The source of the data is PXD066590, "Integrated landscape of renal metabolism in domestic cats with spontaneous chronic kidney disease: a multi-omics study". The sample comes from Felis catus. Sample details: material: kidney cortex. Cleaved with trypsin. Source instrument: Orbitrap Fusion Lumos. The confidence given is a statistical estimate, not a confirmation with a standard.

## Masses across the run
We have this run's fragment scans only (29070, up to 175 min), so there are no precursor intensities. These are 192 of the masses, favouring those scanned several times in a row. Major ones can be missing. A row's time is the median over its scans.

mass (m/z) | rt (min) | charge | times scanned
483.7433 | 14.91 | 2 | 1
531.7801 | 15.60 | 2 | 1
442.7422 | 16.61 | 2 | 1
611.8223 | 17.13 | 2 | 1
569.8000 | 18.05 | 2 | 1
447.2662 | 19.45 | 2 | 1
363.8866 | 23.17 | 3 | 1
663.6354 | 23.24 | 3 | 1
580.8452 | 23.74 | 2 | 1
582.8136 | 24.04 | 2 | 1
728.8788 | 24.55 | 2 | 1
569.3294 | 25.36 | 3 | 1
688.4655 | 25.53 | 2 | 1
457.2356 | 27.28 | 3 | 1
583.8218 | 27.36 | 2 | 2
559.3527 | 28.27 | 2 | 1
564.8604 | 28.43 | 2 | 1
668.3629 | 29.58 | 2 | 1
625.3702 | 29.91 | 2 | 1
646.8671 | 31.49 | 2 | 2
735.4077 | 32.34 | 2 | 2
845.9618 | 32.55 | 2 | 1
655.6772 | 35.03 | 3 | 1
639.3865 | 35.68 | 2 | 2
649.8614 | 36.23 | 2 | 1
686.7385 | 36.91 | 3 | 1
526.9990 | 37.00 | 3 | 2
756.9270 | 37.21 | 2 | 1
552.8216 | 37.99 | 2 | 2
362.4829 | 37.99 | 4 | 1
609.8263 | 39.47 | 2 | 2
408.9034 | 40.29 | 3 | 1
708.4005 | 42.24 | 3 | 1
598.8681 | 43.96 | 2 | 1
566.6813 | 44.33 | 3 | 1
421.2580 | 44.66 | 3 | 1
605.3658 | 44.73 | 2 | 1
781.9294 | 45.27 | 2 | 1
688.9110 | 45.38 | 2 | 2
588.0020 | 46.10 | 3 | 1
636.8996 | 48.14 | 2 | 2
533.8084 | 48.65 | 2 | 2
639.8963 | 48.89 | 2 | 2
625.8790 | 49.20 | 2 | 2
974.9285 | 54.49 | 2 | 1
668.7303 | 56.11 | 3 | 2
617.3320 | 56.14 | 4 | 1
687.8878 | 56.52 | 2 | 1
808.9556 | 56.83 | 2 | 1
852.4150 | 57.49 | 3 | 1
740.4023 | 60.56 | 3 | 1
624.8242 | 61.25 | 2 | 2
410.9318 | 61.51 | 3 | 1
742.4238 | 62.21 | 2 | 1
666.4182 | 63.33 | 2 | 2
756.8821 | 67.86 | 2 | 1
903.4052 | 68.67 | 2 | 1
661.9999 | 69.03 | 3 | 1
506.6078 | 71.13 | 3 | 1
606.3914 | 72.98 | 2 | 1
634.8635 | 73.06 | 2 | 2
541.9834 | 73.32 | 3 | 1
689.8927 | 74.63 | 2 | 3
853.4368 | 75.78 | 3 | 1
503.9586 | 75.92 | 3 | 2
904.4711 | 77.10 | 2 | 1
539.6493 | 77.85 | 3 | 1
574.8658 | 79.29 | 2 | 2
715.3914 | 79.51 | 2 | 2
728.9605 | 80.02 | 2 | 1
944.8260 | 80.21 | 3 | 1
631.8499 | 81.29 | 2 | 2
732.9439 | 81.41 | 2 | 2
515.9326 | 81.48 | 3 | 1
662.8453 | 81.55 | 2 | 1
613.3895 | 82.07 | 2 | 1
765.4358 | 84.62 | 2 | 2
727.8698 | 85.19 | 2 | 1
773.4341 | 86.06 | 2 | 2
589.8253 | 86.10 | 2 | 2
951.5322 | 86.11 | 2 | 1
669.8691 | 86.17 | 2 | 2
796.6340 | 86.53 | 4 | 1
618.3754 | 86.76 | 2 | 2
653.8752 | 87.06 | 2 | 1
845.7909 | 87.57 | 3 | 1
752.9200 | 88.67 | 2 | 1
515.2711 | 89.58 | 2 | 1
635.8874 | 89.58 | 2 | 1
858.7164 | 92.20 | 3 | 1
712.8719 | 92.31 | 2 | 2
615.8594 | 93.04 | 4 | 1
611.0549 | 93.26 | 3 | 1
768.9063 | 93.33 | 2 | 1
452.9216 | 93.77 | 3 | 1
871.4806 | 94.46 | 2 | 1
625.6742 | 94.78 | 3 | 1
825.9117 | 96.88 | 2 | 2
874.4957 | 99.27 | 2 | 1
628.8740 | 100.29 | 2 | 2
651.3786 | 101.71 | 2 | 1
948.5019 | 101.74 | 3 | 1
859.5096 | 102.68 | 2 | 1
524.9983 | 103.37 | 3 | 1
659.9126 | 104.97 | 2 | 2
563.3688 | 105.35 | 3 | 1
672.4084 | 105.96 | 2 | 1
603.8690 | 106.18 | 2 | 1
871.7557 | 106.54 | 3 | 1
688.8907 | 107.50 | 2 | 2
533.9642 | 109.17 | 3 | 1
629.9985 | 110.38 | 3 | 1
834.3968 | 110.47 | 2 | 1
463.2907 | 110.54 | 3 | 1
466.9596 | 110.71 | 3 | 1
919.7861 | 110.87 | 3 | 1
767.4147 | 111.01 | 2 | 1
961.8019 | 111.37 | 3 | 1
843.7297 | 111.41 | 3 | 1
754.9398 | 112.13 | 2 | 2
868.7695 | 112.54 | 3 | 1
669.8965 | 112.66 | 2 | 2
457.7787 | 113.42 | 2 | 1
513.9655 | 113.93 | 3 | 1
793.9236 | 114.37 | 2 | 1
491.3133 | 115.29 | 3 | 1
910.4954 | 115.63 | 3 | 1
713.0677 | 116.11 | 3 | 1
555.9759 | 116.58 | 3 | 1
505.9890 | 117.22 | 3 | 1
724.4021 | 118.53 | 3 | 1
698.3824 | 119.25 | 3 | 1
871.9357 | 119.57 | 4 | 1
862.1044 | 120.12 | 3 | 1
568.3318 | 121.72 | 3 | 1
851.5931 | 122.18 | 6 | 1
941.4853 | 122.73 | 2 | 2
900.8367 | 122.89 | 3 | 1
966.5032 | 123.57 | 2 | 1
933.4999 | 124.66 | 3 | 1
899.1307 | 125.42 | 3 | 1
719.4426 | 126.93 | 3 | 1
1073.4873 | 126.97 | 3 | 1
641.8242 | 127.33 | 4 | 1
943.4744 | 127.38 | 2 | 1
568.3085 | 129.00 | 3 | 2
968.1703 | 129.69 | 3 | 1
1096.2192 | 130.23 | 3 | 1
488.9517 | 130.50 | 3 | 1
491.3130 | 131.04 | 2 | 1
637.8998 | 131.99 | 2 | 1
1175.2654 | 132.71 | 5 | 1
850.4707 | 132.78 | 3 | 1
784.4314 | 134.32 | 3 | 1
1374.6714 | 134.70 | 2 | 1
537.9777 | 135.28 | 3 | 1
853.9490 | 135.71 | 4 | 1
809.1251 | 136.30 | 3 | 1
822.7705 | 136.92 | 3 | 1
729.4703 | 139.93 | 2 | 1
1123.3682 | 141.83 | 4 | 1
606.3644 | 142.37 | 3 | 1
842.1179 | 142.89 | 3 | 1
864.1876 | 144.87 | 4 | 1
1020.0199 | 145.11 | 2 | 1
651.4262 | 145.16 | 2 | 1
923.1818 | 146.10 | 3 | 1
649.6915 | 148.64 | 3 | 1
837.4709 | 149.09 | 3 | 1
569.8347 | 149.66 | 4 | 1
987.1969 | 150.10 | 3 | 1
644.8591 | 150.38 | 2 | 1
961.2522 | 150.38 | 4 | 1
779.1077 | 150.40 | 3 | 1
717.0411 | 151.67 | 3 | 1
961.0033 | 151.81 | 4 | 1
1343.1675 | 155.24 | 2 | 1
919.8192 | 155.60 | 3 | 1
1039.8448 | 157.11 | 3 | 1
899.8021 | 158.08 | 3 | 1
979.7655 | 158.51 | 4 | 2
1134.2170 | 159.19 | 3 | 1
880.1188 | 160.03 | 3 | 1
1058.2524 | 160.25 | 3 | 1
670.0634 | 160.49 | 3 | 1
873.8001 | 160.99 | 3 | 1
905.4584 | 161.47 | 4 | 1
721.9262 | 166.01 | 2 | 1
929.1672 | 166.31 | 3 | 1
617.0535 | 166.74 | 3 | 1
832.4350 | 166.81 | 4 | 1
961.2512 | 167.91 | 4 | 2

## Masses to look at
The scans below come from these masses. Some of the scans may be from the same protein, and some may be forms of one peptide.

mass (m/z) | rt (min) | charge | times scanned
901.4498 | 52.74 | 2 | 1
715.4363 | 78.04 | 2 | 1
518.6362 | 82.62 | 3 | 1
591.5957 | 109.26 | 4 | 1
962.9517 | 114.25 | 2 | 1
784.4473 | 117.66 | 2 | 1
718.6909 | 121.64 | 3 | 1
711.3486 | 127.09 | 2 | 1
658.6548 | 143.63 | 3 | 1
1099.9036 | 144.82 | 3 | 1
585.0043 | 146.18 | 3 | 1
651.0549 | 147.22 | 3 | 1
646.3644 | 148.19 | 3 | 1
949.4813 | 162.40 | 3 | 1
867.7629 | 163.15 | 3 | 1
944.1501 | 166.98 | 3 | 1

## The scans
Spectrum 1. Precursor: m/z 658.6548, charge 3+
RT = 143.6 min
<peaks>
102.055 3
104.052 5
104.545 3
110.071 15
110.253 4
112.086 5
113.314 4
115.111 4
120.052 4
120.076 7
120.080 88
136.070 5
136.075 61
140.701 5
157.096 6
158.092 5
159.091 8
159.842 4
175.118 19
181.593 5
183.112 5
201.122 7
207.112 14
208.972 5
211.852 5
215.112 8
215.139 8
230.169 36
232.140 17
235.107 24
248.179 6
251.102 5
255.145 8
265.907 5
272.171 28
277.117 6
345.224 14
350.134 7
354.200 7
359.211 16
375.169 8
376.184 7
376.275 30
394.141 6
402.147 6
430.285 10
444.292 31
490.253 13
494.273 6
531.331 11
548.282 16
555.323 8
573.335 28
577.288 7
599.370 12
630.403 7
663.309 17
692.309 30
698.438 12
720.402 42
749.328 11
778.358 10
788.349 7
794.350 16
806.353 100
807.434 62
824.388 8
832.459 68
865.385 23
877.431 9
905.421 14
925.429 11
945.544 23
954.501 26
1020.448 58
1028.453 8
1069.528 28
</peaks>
Putative peptide: [TMT6plex]-EMSDGGVDFSFEVIGR, 0.99
Source protein: alcohol dehydrogenase (ADH1C, A0ABI7ZWV5)
Explained peaks:
y_1 +R 175.118
y_2 +G 232.140
y_3 +I 345.224
y_4 +V 444.292
y_5 +E 573.335
y_6 +F 720.402
y_7 +S 807.434
y_8 +F 954.501
y_9 +D 1069.528
b_1 +[TMT6plex]-E 359.211
b_2 +M 490.253
b_3 +S 577.288
b_4 +D 692.309
b_5 +G 749.328
b_6 +G 806.353
b_7 +V 905.421
b_8 +D 1020.448
y_1-NH3 158.092
y_2-NH3 215.112
y_5-H2O 555.323
b_6-H2O 788.349
a_6 778.358
a_7 877.431
internal-GV 157.096
internal-FS-CO 207.112
internal-FS 235.107
internal-FE 277.117
internal-DFS 350.134
internal-FEV 376.184
imm. E 102.055
imm. M 104.052
imm. R-NH3 112.086
imm. F 120.080
whole tag 230.169

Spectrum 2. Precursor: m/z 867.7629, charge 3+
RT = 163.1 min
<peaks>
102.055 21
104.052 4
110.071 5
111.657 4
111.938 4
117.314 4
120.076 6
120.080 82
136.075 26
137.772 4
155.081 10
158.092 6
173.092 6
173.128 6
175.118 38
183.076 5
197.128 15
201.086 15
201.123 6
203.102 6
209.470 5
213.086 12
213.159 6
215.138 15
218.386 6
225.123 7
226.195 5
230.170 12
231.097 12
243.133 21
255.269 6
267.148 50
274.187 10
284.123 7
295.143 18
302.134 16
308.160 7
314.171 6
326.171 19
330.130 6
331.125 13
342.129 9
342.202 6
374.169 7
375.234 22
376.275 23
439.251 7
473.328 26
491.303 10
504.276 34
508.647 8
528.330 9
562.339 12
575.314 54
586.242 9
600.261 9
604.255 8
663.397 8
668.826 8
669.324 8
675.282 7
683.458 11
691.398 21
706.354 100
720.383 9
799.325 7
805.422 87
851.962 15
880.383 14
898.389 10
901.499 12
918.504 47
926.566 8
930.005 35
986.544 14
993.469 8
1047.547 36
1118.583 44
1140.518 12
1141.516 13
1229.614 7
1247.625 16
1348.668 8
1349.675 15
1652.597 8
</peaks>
Putative peptide: FFSGADSSVLELTEAELVMAETVR, 0.99
Source protein: 10-formyltetrahydrofolate dehydrogenase (ALDH1L1, A0ABI7XFW3)
Explained peaks:
y_1 +R 175.118
y_2 +V 274.187
y_3 +T 375.234
y_4 +E 504.276
y_5 +A 575.314
y_6 +M 706.354
y_7 +V 805.422
y_8 +L 918.504
y_9 +E 1047.547
y_10 +A 1118.583
y_11 +E 1247.625
y_12 +T 1348.668
b_2 +FF 295.143
b_8 799.325
b_9 +V 898.389
b_11 +LE 1140.518
y_1-NH3 158.092
y_11-H2O 1229.614
b_9-H2O 880.383
b_10-H2O 993.469
a_2 267.148
internal-EA-CO 173.092
internal-TV-CO 173.128
internal-EA-H2O 183.076
internal-LT-H2O 197.128
internal-EA 201.086
internal-TV 201.123
internal-TE-CO 203.102
internal-TE-H2O 213.086
internal-VL 213.159
internal-LT 215.138
internal-LE-H2O 225.123
internal-TE 231.097
internal-LE 243.133
internal-TEA-H2O 284.123
internal-TEA 302.134
internal-AEL 314.171
internal-EAE 330.130
internal-SGAD 331.125
internal-VLE 342.202
imm. E 102.055
imm. M 104.052
imm. F 120.080
b_11 iso1 1141.516

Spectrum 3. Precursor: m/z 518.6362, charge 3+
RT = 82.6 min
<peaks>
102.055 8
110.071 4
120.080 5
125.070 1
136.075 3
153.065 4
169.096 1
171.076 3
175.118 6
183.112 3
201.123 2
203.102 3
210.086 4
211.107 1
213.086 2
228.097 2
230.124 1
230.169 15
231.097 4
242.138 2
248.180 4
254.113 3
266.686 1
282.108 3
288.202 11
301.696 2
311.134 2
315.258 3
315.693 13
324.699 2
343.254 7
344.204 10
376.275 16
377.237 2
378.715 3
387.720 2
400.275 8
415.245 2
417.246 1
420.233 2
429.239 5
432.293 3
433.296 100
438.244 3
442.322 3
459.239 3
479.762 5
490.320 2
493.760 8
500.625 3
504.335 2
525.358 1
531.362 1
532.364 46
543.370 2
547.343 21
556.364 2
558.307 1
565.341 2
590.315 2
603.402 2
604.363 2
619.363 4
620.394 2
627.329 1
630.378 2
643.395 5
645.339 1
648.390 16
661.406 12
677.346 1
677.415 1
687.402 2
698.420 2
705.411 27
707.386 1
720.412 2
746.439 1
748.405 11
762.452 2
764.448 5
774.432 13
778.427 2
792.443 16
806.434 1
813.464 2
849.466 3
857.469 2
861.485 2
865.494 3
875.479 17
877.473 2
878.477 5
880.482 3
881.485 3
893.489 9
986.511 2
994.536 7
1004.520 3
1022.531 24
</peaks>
Putative peptide: [TMT6plex]-IGFTGSTEVGK[TMT6plex], 0.98
Source protein: 10-formyltetrahydrofolate dehydrogenase (ALDH1L1, A0ABI7XFW3)
Explained peaks:
y_1 +K[TMT6plex] 376.275
y_2 +G 433.296
y_3 +V 532.364
y_3++ 266.686
y_4 +E 661.406
y_5 +T 762.452
b_1 +[TMT6plex]-I 343.254
b_2 +G 400.275
b_3 +F 547.343
b_4 +T 648.390
b_5 +G 705.411
b_6 +S 792.443
b_7 +T 893.489
b_8 +E 1022.531
y_4-H2O 643.395
b_4-H2O 630.378
b_5-H2O 687.402
b_6-H2O 774.432
b_7-H2O 875.479
b_8-H2O 1004.520
a_1 315.258
a_4 620.394
a_5 677.415
a_6 764.448
a_7 865.494
a_8 994.536
internal-TE-CO 203.102
internal-TE-H2O 213.086
internal-TE 231.097
imm. E 102.055
imm. F 120.080
whole tag 230.169

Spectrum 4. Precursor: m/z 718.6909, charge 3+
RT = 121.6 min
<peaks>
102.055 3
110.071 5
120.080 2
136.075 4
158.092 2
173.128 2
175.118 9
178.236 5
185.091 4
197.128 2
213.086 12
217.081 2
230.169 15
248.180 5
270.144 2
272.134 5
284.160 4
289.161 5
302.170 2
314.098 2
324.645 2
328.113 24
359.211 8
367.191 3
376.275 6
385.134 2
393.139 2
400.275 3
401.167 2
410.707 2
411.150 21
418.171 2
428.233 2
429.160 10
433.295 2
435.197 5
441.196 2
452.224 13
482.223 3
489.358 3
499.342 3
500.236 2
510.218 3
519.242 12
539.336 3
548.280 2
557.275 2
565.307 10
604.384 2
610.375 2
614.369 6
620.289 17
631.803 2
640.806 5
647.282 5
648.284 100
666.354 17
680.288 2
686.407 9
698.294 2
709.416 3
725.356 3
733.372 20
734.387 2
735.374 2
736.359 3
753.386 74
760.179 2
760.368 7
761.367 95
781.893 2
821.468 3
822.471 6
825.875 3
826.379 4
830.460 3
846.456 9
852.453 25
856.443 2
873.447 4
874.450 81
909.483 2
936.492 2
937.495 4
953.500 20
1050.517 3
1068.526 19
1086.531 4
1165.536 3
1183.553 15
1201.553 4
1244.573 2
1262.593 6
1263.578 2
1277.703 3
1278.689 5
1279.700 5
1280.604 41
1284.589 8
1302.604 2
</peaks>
Putative peptide: [TMT6plex]-EC[Carbamidomethyl]EILPDDTVSTLYNR, 0.99
Source protein: 10-formyltetrahydrofolate dehydrogenase (ALDH1L1, A0ABI7XFW3)
Explained peaks:
y_1 +R 175.118
y_2 +N 289.161
y_3 +Y 452.224
y_4 +L 565.307
y_5 +T 666.354
y_6 +S 753.386
y_7 +V 852.453
y_8 +T 953.500
y_9 +D 1068.526
y_10 +D 1183.553
y_11 +P 1280.604
y_11++ 640.806
b_1 +[TMT6plex]-E 359.211
b_2 +C[Carbamidomethyl] 519.242
b_3 +E 648.284
b_4 +I 761.367
b_5 +L 874.450
b_7 +PD 1086.531
b_8 +D 1201.553
b_9 +T 1302.604
y_1-NH3 158.092
y_2-NH3 272.134
y_3-NH3 435.197
y_4-NH3 548.280
y_6-H2O 735.374
y_6-NH3 736.359
y_9-H2O 1050.517
y_10-H2O 1165.536
y_11-H2O 1262.593
y_11-NH3 1263.578
y_11-H2O++ 631.803
b_5-H2O 856.443
b_9-H2O 1284.589
a_3 620.289
a_4 733.372
a_5 846.456
internal-PD-CO 185.091
internal-PD 213.086
internal-DT 217.081
internal-STL-H2O 284.160
internal-STL 302.170
internal-PDD 328.113
internal-PDDT 429.160
internal-LPDD 441.196
imm. E 102.055
imm. Y 136.075
whole tag 230.169

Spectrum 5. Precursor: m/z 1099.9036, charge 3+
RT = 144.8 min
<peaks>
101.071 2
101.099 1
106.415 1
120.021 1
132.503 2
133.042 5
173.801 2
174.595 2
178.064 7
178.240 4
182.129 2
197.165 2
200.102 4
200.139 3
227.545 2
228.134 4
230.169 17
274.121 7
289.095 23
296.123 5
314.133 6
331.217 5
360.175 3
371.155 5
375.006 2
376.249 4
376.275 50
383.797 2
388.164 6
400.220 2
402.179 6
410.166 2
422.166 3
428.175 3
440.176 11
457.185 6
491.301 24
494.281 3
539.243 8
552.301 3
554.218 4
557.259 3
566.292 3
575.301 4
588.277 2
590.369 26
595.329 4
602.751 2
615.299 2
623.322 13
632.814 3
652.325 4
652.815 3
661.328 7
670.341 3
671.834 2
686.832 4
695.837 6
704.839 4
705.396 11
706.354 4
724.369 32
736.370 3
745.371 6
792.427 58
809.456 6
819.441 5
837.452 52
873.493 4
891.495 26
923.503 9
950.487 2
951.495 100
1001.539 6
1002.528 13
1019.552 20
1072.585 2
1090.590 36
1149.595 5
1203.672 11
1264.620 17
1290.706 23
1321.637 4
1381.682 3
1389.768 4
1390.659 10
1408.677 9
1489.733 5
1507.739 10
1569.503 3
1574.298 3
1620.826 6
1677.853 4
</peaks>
Putative peptide: [TMT6plex]-TYETINPTDGSVIC[Carbamidomethyl]QVSLAQVSDVDK[TMT6plex], 0.99
Source protein: 10-formyltetrahydrofolate dehydrogenase (ALDH1L1, A0ABI7XFW3)
Explained peaks:
y_1 +K[TMT6plex] 376.275
y_2 +D 491.301
y_3 +V 590.369
y_4 +D 705.396
y_5 +S 792.427
y_6 +V 891.495
y_7 +Q 1019.552
y_8 +A 1090.590
y_9 +L 1203.672
y_10 +S 1290.706
y_11 +V 1389.768
y_13 +C[Carbamidomethyl]Q 1677.853
b_1 +[TMT6plex]-T 331.217
b_2 +Y 494.281
b_3 +E 623.322
b_4 +T 724.369
b_5 +I 837.452
b_6 +N 951.495
b_8 +PT 1149.595
b_9 +D 1264.620
b_10 +G 1321.637
b_11 +S 1408.677
b_12 +V 1507.739
b_13 +I 1620.826
y_6-H2O 873.493
y_7-H2O 1001.539
y_7-NH3 1002.528
y_8-H2O 1072.585
b_4-H2O 706.354
b_5-H2O 819.441
b_11-H2O 1390.659
b_12-H2O 1489.733
a_3 595.329
a_5 809.456
a_6 923.503
internal-AQ 200.102
internal-IN-CO 200.139
internal-IN 228.134
internal-IC[Carbamidomethyl] 274.121
internal-C[Carbamidomethyl]Q 289.095
internal-PTD-H2O 296.123
internal-PTD 314.133
internal-PTDG 371.155
internal-C[Carbamidomethyl]QV 388.164
internal-SLAQ 400.220
internal-IC[Carbamidomethyl]Q 402.179
internal-NPTD 428.175
internal-PTDGSV 557.259
imm. Q 101.071
imm. C(cam) 133.042
whole tag 230.169

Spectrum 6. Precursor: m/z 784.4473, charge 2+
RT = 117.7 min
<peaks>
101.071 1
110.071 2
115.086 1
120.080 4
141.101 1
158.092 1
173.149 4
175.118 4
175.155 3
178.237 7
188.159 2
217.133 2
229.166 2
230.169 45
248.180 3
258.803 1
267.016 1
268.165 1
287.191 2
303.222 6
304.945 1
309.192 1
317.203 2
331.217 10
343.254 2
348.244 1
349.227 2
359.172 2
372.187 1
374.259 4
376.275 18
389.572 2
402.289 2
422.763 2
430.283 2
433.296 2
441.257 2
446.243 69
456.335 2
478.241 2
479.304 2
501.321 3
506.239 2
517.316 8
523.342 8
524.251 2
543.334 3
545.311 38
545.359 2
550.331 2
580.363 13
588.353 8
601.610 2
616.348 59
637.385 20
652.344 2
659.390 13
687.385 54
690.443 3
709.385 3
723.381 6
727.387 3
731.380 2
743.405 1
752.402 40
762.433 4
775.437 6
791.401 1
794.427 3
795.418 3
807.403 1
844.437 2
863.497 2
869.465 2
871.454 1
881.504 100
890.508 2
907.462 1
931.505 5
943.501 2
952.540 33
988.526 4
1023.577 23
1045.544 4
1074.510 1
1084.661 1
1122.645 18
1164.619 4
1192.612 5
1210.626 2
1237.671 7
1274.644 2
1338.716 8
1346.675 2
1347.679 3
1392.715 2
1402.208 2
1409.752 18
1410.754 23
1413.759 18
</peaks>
Putative peptide: [TMT6plex]-TDVAAPFGGFK[TMT6plex], 0.99
Source protein: 10-formyltetrahydrofolate dehydrogenase (ALDH1L1, A0ABI7XFW3)
Explained peaks:
y_1 +K[TMT6plex] 376.275
y_2 +F 523.342
y_3 +G 580.363
y_4 +G 637.385
y_6 +PF 881.504
y_6++ 441.257
y_7 +A 952.540
y_8 +A 1023.577
y_9 +V 1122.645
y_10 +D 1237.671
b_1 +[TMT6plex]-T 331.217
b_2 +D 446.243
b_3 +V 545.311
b_4 +A 616.348
b_5 +A 687.385
b_7 +PF 931.505
b_8 +G 988.526
b_9 +G 1045.544
b_10 +F 1192.612
a_1 303.222
a_3 517.316
a_4 588.353
a_5 659.390
a_10 1164.619
precursor-H2O++ 775.437
internal-PFGG 359.172
internal-PFGGF 506.239
imm. F 120.080
whole tag 230.169

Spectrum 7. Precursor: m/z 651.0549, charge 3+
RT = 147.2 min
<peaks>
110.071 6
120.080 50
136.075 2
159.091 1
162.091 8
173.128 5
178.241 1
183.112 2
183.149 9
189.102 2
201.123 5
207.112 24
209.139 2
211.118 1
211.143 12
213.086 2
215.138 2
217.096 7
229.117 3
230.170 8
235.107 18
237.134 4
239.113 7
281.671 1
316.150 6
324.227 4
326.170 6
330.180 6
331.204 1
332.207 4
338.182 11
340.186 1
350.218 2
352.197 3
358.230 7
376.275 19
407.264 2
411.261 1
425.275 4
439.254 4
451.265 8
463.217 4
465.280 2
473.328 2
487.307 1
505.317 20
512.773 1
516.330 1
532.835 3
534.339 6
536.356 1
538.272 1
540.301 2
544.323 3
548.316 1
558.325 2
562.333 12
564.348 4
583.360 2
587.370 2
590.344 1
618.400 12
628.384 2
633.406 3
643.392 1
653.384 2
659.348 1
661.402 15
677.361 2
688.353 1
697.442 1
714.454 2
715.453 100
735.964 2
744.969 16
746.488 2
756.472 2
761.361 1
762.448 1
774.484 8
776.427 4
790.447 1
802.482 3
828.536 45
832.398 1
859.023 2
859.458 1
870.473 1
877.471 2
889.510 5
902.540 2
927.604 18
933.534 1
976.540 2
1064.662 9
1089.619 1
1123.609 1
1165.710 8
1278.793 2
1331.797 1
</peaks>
Putative peptide: FSLDPLITHVLPLEK[TMT6plex], 0.99
Source protein: alcohol dehydrogenase (ADH1C, A0ABI7ZWV5)
Explained peaks:
y_1 +K[TMT6plex] 376.275
y_2 +E 505.317
y_3 +L 618.400
y_4 +P 715.453
y_4++ 358.230
y_5 +L 828.536
y_6 +V 927.604
y_7 +H 1064.662
y_7++ 532.835
y_8 +T 1165.710
y_8++ 583.360
y_9 +I 1278.793
y_11++ +PL 744.969
y_12++ +D 802.482
y_13++ +L 859.023
y_14++ +S 902.540
b_2 +FS 235.107
b_4 +LD 463.217
b_9++ 512.773
b_10 +V 1123.609
y_2-H2O 487.307
y_4-H2O 697.442
y_11-H2O++ 735.964
b_2-H2O 217.096
b_3-H2O 330.180
a_2 207.112
internal-SL-CO 173.128
internal-SL-H2O 183.112
internal-PL-CO 183.149
internal-SL 201.123
internal-HV-CO 209.139
internal-TH-CO 211.118
internal-PL 211.143
internal-DP 213.086
internal-IT 215.138
internal-LD 229.117
internal-HV 237.134
internal-TH 239.113
internal-SLD 316.150
internal-PLI 324.227
internal-LDP 326.170
internal-THV 338.182
internal-PLE 340.186
internal-HVL 350.218
internal-ITH 352.197
internal-PLIT 425.275
internal-LDPL 439.254
internal-ITHV 451.265
internal-LITH 465.280
internal-PLITH 562.333
internal-PLITHV 661.402
imm. H 110.071
imm. F 120.080
whole tag 230.170

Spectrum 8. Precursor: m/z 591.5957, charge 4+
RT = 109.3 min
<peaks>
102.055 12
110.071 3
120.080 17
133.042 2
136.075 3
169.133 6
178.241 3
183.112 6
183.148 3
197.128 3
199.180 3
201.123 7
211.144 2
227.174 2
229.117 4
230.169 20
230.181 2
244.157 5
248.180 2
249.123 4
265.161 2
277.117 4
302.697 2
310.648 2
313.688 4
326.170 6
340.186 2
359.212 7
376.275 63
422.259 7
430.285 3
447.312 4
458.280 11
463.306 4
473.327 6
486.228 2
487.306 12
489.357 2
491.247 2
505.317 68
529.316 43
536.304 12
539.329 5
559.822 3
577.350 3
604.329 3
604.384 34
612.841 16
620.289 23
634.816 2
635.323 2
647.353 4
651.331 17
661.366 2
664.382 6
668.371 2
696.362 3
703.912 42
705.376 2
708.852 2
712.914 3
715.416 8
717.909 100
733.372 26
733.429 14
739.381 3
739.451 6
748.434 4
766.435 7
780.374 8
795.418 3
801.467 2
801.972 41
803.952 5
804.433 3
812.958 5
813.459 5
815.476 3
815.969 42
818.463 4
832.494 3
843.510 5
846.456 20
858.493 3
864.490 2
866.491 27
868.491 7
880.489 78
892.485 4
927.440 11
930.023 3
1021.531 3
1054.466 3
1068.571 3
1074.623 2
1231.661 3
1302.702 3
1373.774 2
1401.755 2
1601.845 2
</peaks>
Putative peptide: [TMT6plex]-EVAPLEAERPLPVEVEK[TMT6plex], 0.99
Source protein: PWWP domain-containing protein (HDGF, A0ABI7X3L9)
Explained peaks:
y_1 +K[TMT6plex] 376.275
y_2 +E 505.317
y_3 +V 604.384
y_3++ 302.697
y_4 +E 733.429
y_5 +V 832.494
y_10++ 712.914
y_11++ +A 748.434
y_12++ +E 812.958
b_1 +[TMT6plex]-E 359.212
b_2 +V 458.280
b_3 +A 529.316
b_5 +PL 739.451
b_6 +E 868.491
b_8 +AE 1068.571
b_9++ +R 612.841
b_10++ +P 661.366
b_11++ +L 717.909
b_12++ +P 766.435
b_13++ +V 815.969
b_14++ +E 880.489
b_15++ +V 930.023
y_2-H2O 487.306
y_2-H2O++ 244.157
y_4-H2O 715.416
y_5-NH3 815.476
y_10-H2O++ 703.912
y_12-H2O++ 803.952
b_9-NH3++ 604.329
a_2 430.285
internal-PV-CO 169.133
internal-PL-CO 183.148
internal-PV 197.128
internal-VE-CO 201.123
internal-PL 211.144
internal-VE 229.117
internal-PVE 326.170
internal-PLE 340.186
internal-EAER 486.228
internal-PLPVE 536.304
internal-PLEAER 696.362
imm. E 102.055
whole tag 230.169
y_12++ iso1 813.459

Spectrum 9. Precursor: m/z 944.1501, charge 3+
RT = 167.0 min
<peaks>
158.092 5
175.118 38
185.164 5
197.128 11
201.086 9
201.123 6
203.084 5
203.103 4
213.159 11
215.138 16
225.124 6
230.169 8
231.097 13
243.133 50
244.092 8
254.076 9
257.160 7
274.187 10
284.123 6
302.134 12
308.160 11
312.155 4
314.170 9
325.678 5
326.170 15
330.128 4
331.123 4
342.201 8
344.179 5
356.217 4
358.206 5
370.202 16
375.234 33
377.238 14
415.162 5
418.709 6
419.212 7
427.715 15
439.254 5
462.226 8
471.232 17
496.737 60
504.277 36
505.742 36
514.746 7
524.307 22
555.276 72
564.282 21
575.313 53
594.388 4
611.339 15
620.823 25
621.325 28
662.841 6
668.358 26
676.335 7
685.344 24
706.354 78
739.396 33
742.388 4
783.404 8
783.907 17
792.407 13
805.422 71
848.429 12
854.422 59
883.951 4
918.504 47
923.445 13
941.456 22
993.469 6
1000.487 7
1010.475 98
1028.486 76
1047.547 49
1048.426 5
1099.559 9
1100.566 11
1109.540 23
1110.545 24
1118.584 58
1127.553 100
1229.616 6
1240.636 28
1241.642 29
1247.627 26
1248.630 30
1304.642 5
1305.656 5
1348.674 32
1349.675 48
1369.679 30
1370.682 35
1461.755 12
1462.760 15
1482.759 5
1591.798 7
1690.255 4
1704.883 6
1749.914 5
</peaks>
Compared with scan 2, this peptide measures about 229.16 Da heavier. The peaks in common include that scan's y_5, y_6, y_7, y_8, y_9, y_10, y_11 and y_12. Moved by the same mass: that scan's b_2 to 524.307, b_8 to 1028.486, b_9 to 1127.553, b_11 to 1369.679.
Putative peptide: [TMT6plex]-FFSGADSSVLELTEAELVMAETVR, 0.99
Source protein: 10-formyltetrahydrofolate dehydrogenase (ALDH1L1, A0ABI7XFW3)
Explained peaks:
y_1 +R 175.118
y_2 +V 274.187
y_3 +T 375.234
y_4 +E 504.277
y_5 +A 575.313
y_6 +M 706.354
y_7 +V 805.422
y_8 +L 918.504
y_9 +E 1047.547
y_10 +A 1118.584
y_11 +E 1247.627
y_12 +T 1348.674
y_13 +L 1461.755
y_21++ 1110.545
b_1 +[TMT6plex]-F 377.238
b_2 +F 524.307
b_3 +S 611.339
b_4 +G 668.358
b_5 +A 739.396
b_6 +D 854.422
b_7 +S 941.456
b_8 +S 1028.486
b_9 +V 1127.553
b_10 +L 1240.636
b_11 +E 1369.679
b_12 +L 1482.759
y_1-NH3 158.092
y_2-NH3 257.160
y_3-NH3 358.206
y_10-H2O 1100.566
y_11-H2O 1229.616
b_7-H2O 923.445
b_8-H2O 1010.475
b_9-H2O 1109.540
a_8 1000.487
a_9 1099.559
internal-VL-CO 185.164
internal-LT-H2O 197.128
internal-EA 201.086
internal-TV 201.123
internal-MA 203.084
internal-TE-CO 203.103
internal-VL 213.159
internal-LT 215.138
internal-LE-H2O 225.124
internal-TE 231.097
internal-LE 243.133
internal-GAD 244.092
internal-TEA-H2O 284.123
internal-TEA 302.134
internal-AEL 314.170
internal-ELT-H2O 326.170
internal-EAE 330.128
internal-SGAD 331.123
internal-VLE 342.201
internal-ELT 344.179
internal-LEL 356.217
whole tag 230.169
b_10 iso1 1241.642
y_11 iso1 1248.630
y_12 iso1 1349.675
b_11 iso1 1370.682
y_13 iso1 1462.760

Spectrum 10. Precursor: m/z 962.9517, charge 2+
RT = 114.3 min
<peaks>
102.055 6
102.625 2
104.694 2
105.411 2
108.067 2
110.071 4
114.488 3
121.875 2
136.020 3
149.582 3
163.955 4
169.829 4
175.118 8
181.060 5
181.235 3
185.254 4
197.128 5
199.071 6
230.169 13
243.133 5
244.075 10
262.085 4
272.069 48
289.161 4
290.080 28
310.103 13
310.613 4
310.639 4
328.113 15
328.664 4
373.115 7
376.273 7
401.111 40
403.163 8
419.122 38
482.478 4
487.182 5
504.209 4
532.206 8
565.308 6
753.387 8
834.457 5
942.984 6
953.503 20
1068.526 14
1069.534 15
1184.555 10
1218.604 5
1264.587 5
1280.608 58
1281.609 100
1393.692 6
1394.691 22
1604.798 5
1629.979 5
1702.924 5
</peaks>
Relative to scan 4, this peptide measures about 229.16 Da lighter. The peaks in common include scan 4's y_1, y_2, y_4, y_6, y_8, y_9 and y_11. Shifted by that mass: that scan's b_2 to 290.080, b_3 to 419.122, b_4 to 532.206.
Putative peptide: EC[Carbamidomethyl]EILPDDTVSTLYNR, 0.99
Source protein: 10-formyltetrahydrofolate dehydrogenase (ALDH1L1, A0ABI7XFW3)
Explained peaks:
y_1 +R 175.118
y_2 +N 289.161
y_4 +LY 565.308
y_6 +ST 753.387
y_8 +TV 953.503
y_9 +D 1068.526
y_11 +PD 1280.608
y_12 +L 1393.692
b_2 +EC[Carbamidomethyl] 290.080
b_3 +E 419.122
b_4 +I 532.206
b_2-H2O 272.069
b_3-H2O 401.111
a_1 102.055
a_2 262.085
a_4 504.209
internal-EI 243.133
internal-PDD 328.113
internal-C[Carbamidomethyl]EI 403.163
y_9 iso1 1069.534

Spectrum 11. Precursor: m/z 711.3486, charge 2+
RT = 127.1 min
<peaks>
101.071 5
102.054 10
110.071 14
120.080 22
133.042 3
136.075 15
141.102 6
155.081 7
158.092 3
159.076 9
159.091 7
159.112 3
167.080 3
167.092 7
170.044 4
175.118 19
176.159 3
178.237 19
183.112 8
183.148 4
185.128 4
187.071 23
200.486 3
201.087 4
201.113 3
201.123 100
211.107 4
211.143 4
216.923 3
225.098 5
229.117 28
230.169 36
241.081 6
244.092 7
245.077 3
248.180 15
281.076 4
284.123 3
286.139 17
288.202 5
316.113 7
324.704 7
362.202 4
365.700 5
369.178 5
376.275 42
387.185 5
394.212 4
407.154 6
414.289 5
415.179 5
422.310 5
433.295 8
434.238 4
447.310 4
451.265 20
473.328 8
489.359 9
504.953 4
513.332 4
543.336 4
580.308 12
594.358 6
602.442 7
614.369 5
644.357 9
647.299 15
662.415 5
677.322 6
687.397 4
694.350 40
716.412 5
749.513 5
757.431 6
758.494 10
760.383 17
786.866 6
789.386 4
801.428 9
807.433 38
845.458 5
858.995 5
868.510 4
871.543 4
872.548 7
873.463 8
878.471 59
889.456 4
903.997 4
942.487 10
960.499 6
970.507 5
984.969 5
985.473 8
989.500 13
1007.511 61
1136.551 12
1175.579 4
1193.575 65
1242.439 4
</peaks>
Putative peptide: DLGEEALNEYLR, 0.99
Source protein: 10-formyltetrahydrofolate dehydrogenase (ALDH1L1, A0ABI7XFW3)
Explained peaks:
y_1 +R 175.118
y_2 +L 288.202
y_3 +Y 451.265
y_4 +E 580.308
y_5 +N 694.350
y_6 +L 807.433
y_7 +A 878.471
y_8 +E 1007.511
y_9 +E 1136.551
y_10 +G 1193.575
b_2 +DL 229.117
b_3 +G 286.139
b_4 +E 415.179
y_1-NH3 158.092
y_3-NH3 434.238
y_5-NH3 677.322
y_8-H2O 989.500
b_2-H2O 211.107
a_2 201.123
a_4 387.185
internal-GE-CO 159.076
internal-AL 185.128
internal-GE 187.071
internal-EA 201.087
internal-NE 244.092
internal-GEE 316.113
internal-NEY 407.154
imm. E 102.054
imm. Y 136.075

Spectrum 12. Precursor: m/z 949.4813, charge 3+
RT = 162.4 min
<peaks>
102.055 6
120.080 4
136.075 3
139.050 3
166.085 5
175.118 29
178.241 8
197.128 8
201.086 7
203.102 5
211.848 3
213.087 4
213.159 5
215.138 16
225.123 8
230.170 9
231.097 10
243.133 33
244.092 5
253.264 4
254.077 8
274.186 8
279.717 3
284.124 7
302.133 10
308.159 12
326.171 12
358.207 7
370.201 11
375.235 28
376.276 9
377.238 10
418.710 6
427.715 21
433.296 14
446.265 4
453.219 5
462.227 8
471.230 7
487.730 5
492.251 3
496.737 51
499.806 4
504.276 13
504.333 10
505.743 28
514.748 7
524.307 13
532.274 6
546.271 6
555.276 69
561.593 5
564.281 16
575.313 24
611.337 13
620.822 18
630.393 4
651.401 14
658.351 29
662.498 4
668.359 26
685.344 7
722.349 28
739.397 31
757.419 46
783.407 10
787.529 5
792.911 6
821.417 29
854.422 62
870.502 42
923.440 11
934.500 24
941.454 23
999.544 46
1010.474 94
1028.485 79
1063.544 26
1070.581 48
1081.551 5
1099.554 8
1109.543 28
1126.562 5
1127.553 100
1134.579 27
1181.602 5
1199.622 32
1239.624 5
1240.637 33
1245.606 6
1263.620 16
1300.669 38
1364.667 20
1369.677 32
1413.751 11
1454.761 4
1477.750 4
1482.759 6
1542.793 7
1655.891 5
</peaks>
Against scan 9, the neutral mass is about 15.99 Da heavier. Recurring here: scan 9's b_10, b_11, b_12, y_1, y_2, y_3, y_4 and y_5. Moved by the same mass: that scan's y_6 to 722.349, y_7 to 821.417, y_8 to 934.500, y_9 to 1063.544, y_10 to 1134.579.
Putative peptide: [TMT6plex]-FFSGADSSVLELTEAELVM[Oxidation]AETVR, 0.99
Source protein: 10-formyltetrahydrofolate dehydrogenase (ALDH1L1, A0ABI7XFW3)
Explained peaks:
y_1 +R 175.118
y_2 +V 274.186
y_3 +T 375.235
y_4 +E 504.276
y_5 +A 575.313
y_6 +M[Oxidation] 722.349
y_7 +V 821.417
y_8 +L 934.500
y_9 +E 1063.544
y_9++ 532.274
y_10 +A 1134.579
y_11 +E 1263.620
y_12 +T 1364.667
y_13 +L 1477.750
b_1 +[TMT6plex]-F 377.238
b_2 +F 524.307
b_3 +S 611.337
b_4 +G 668.359
b_5 +A 739.397
b_6 +D 854.422
b_7 +S 941.454
b_8 +S 1028.485
b_9 +V 1127.553
b_10 +L 1240.637
b_11 +E 1369.677
b_12 +L 1482.759
y_3-NH3 358.207
y_6-CH4SO 658.351
y_7-CH4SO 757.419
y_8-CH4SO 870.502
y_9-CH4SO 999.544
y_10-CH4SO 1070.581
y_11-CH4SO 1199.622
y_11-H2O 1245.606
y_12-CH4SO 1300.669
y_13-CH4SO 1413.751
y_14-CH4SO 1542.793
b_7-H2O 923.440
b_8-H2O 1010.474
b_9-H2O 1109.543
a_9 1099.554
a_12 1454.761
internal-LT-H2O 197.128
internal-EA 201.086
internal-TE-CO 203.102
internal-TE-H2O 213.087
internal-VL 213.159
internal-LT 215.138
internal-LE-H2O 225.123
internal-TE 231.097
internal-LE 243.133
internal-GAD 244.092
internal-TEA-H2O 284.124
internal-TEA 302.133
imm. E 102.055
imm. F 120.080
whole tag 230.170

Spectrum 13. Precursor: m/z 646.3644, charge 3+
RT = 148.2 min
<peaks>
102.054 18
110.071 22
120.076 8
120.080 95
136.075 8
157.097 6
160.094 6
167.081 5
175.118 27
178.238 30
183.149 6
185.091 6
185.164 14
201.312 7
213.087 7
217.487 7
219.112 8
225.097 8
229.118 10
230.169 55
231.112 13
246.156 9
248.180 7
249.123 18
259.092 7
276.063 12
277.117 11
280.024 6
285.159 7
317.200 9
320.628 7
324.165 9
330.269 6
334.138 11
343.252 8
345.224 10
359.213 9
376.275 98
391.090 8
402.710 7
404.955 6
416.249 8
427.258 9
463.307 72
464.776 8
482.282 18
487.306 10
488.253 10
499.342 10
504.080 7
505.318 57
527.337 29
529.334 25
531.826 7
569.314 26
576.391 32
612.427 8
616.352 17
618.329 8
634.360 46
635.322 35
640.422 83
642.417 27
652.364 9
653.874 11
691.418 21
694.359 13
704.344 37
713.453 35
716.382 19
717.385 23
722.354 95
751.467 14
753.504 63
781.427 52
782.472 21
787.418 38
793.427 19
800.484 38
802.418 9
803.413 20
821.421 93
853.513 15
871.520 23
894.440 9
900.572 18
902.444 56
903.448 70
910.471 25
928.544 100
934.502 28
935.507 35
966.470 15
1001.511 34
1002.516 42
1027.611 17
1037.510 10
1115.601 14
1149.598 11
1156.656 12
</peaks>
Putative peptide: [TMT6plex]-SPLIIFADC[Carbamidomethyl]DLSK[TMT6plex], 0.99
Source protein: 10-formyltetrahydrofolate dehydrogenase (ALDH1L1, A0ABI7XFW3)
Explained peaks:
y_1 +K[TMT6plex] 376.275
y_2 +S 463.307
y_3 +L 576.391
y_4 +D 691.418
y_6 +DC[Carbamidomethyl] 966.470
y_7 +A 1037.510
b_1 +[TMT6plex]-S 317.200
b_3 +PL 527.337
b_4 +I 640.422
b_5 +I 753.504
b_6 +F 900.572
a_3 499.342
a_4 612.427
internal-FAD 334.138
internal-DC[Carbamidomethyl]D 391.090
imm. F 120.080
whole tag 230.169

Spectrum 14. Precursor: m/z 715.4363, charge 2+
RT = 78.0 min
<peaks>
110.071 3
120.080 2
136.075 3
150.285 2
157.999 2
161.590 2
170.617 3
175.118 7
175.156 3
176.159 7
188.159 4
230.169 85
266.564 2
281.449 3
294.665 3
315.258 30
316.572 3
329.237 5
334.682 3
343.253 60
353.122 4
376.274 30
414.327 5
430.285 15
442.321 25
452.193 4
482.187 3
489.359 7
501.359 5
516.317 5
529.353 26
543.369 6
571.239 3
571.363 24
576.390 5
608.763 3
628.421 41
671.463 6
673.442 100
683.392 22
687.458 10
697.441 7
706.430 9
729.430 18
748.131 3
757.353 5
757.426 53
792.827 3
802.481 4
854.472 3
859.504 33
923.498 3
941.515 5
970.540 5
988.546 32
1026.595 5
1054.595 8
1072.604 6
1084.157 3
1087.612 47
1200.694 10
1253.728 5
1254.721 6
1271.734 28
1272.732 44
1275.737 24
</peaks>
Putative peptide: [TMT6plex]-IVEGEPSLK[TMT6plex], 0.99
Source protein: Polymeric immunoglobulin receptor (PIGR, A0ABI7W8F2)
Explained peaks:
y_1 +K[TMT6plex] 376.274
y_2 +L 489.359
y_3 +S 576.390
y_4 +P 673.442
y_5 +E 802.481
y_6 +G 859.504
y_7 +E 988.546
y_8 +V 1087.612
b_1 +[TMT6plex]-I 343.253
b_2 +V 442.321
b_3 +E 571.363
b_5 +GE 757.426
b_6 +P 854.472
b_7 +S 941.515
b_8 +L 1054.595
y_7-H2O 970.540
b_7-H2O 923.498
a_1 315.258
a_2 414.327
a_3 543.369
a_5 729.430
a_8 1026.595
precursor-H2O++ 706.430
whole tag 230.169

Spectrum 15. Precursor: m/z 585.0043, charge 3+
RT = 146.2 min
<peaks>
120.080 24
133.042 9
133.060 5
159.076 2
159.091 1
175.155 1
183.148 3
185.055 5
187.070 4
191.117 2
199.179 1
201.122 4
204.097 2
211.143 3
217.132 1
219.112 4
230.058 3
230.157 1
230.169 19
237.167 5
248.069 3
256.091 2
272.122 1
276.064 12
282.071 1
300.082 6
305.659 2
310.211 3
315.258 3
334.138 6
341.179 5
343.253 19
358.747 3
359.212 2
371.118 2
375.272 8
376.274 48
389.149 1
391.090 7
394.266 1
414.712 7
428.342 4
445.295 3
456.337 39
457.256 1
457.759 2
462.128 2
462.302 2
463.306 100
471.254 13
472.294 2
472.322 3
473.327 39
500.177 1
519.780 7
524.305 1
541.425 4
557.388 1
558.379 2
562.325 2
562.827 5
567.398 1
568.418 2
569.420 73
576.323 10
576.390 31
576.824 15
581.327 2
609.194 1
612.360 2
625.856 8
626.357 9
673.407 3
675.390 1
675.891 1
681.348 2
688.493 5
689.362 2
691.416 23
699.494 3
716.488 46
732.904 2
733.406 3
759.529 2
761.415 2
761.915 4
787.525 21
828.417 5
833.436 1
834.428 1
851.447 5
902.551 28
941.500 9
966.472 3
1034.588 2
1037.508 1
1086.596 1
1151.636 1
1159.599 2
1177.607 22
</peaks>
Relative to scan 13, this peptide measures about 184.08 Da lighter. Shared peaks include that scan's y_1, y_2, y_3, y_4, y_6 and y_7. Moved by the same mass: that scan's b_3 to 343.253 (b_1 here), b_4 to 456.337 (b_2 here), b_5 to 569.420 (b_3 here), b_6 to 716.488 (b_4 here).
Putative peptide: [TMT6plex]-LIIFADC[Carbamidomethyl]DLSK[TMT6plex], 0.99
Source protein: 10-formyltetrahydrofolate dehydrogenase (ALDH1L1, A0ABI7XFW3)
Explained peaks:
y_1 +K[TMT6plex] 376.274
y_2 +S 463.306
y_3 +L 576.390
y_4 +D 691.416
y_5 +C[Carbamidomethyl] 851.447
y_6 +D 966.472
y_7 +A 1037.508
b_1 +[TMT6plex]-L 343.253
b_2 +I 456.337
b_3 +I 569.420
b_4 +F 716.488
b_5 +A 787.525
b_6 +D 902.551
b_8 +C[Carbamidomethyl]D 1177.607
y_2-H2O 445.295
y_3-H2O 558.379
y_4-H2O 673.407
y_5-H2O 833.436
b_8-H2O 1159.599
a_1 315.258
a_2 428.342
a_3 541.425
a_4 688.493
a_5 759.529
internal-AD-CO 159.076
internal-AD 187.070
internal-FA-CO 191.117
internal-LS 201.122
internal-FA 219.112
internal-DC[Carbamidomethyl]-CO 248.069
internal-DC[Carbamidomethyl] 276.064
internal-FAD 334.138
internal-C[Carbamidomethyl]DL 389.149
internal-DC[Carbamidomethyl]D 391.090
internal-ADC[Carbamidomethyl]D 462.128
imm. F 120.080
imm. C(cam) 133.042
whole tag 230.169

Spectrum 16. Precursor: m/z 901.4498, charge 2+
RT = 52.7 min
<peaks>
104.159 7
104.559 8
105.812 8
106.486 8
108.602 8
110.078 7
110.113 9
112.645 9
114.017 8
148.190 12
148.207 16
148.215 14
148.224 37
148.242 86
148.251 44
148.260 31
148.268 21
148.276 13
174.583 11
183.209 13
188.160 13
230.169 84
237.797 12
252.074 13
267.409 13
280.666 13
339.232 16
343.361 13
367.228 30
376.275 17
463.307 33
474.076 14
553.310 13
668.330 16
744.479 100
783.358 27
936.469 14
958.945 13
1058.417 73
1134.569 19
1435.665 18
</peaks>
Putative peptide: [TMT6plex]-HWDDC[Carbamidomethyl]DPALSK[TMT6plex], 0.99
Source protein: Histidine-rich glycoprotein (HRG, A0ABI7ZG80)
Explained peaks:
y_1 +K[TMT6plex] 376.275
y_2 +S 463.307
y_5 +PAL 744.479
y_8 +DC[Carbamidomethyl]D 1134.569
y_10 +WD 1435.665
b_1 +[TMT6plex]-H 367.228
b_2 +W 553.310
b_3 +D 668.330
b_4 +D 783.358
b_6 +C[Carbamidomethyl]D 1058.417
a_1 339.232
whole tag 230.169

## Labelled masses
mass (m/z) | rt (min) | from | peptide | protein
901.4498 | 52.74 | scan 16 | [TMT6plex]-HWDDC[Carbamidomethyl]DPALSK[TMT6plex] | HRG
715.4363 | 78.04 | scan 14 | [TMT6plex]-IVEGEPSLK[TMT6plex] | PIGR
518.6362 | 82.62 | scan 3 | [TMT6plex]-IGFTGSTEVGK[TMT6plex] | ALDH1L1
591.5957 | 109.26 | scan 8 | [TMT6plex]-EVAPLEAERPLPVEVEK[TMT6plex] | HDGF
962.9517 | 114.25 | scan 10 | EC[Carbamidomethyl]EILPDDTVSTLYNR | ALDH1L1
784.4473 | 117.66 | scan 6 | [TMT6plex]-TDVAAPFGGFK[TMT6plex] | ALDH1L1
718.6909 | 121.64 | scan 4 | [TMT6plex]-EC[Carbamidomethyl]EILPDDTVSTLYNR | ALDH1L1
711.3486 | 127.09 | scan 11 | DLGEEALNEYLR | ALDH1L1
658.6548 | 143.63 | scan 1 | [TMT6plex]-EMSDGGVDFSFEVIGR | ADH1C
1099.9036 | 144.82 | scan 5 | [TMT6plex]-TYETINPTDGSVIC[Carbamidomethyl]QVSLAQVSDVDK[TMT6plex] | ALDH1L1
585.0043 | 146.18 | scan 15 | [TMT6plex]-LIIFADC[Carbamidomethyl]DLSK[TMT6plex] | ALDH1L1
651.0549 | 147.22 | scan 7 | FSLDPLITHVLPLEK[TMT6plex] | ADH1C
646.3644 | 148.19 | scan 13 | [TMT6plex]-SPLIIFADC[Carbamidomethyl]DLSK[TMT6plex] | ALDH1L1
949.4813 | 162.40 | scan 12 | [TMT6plex]-FFSGADSSVLELTEAELVM[Oxidation]AETVR | ALDH1L1
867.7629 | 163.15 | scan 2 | FFSGADSSVLELTEAELVMAETVR | ALDH1L1
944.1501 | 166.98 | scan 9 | [TMT6plex]-FFSGADSSVLELTEAELVMAETVR | ALDH1L1

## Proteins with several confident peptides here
- Scans 1 and 7: 2 peptides of alcohol dehydrogenase (ADH1C, A0ABI7ZWV5). These scans cover residues 257-272 and 341-355 of its 375 residues.
- Scans 2, 3, 4, 5, 6, 9, 10, 11, 12, 13 and 15: 8 peptides of 10-formyltetrahydrofolate dehydrogenase (ALDH1L1, A0ABI7XFW3). These scans cover residues 151-166, 305-328, 438-463, 646-656, 678-690, 866-876 and 883-894 of its 902 residues.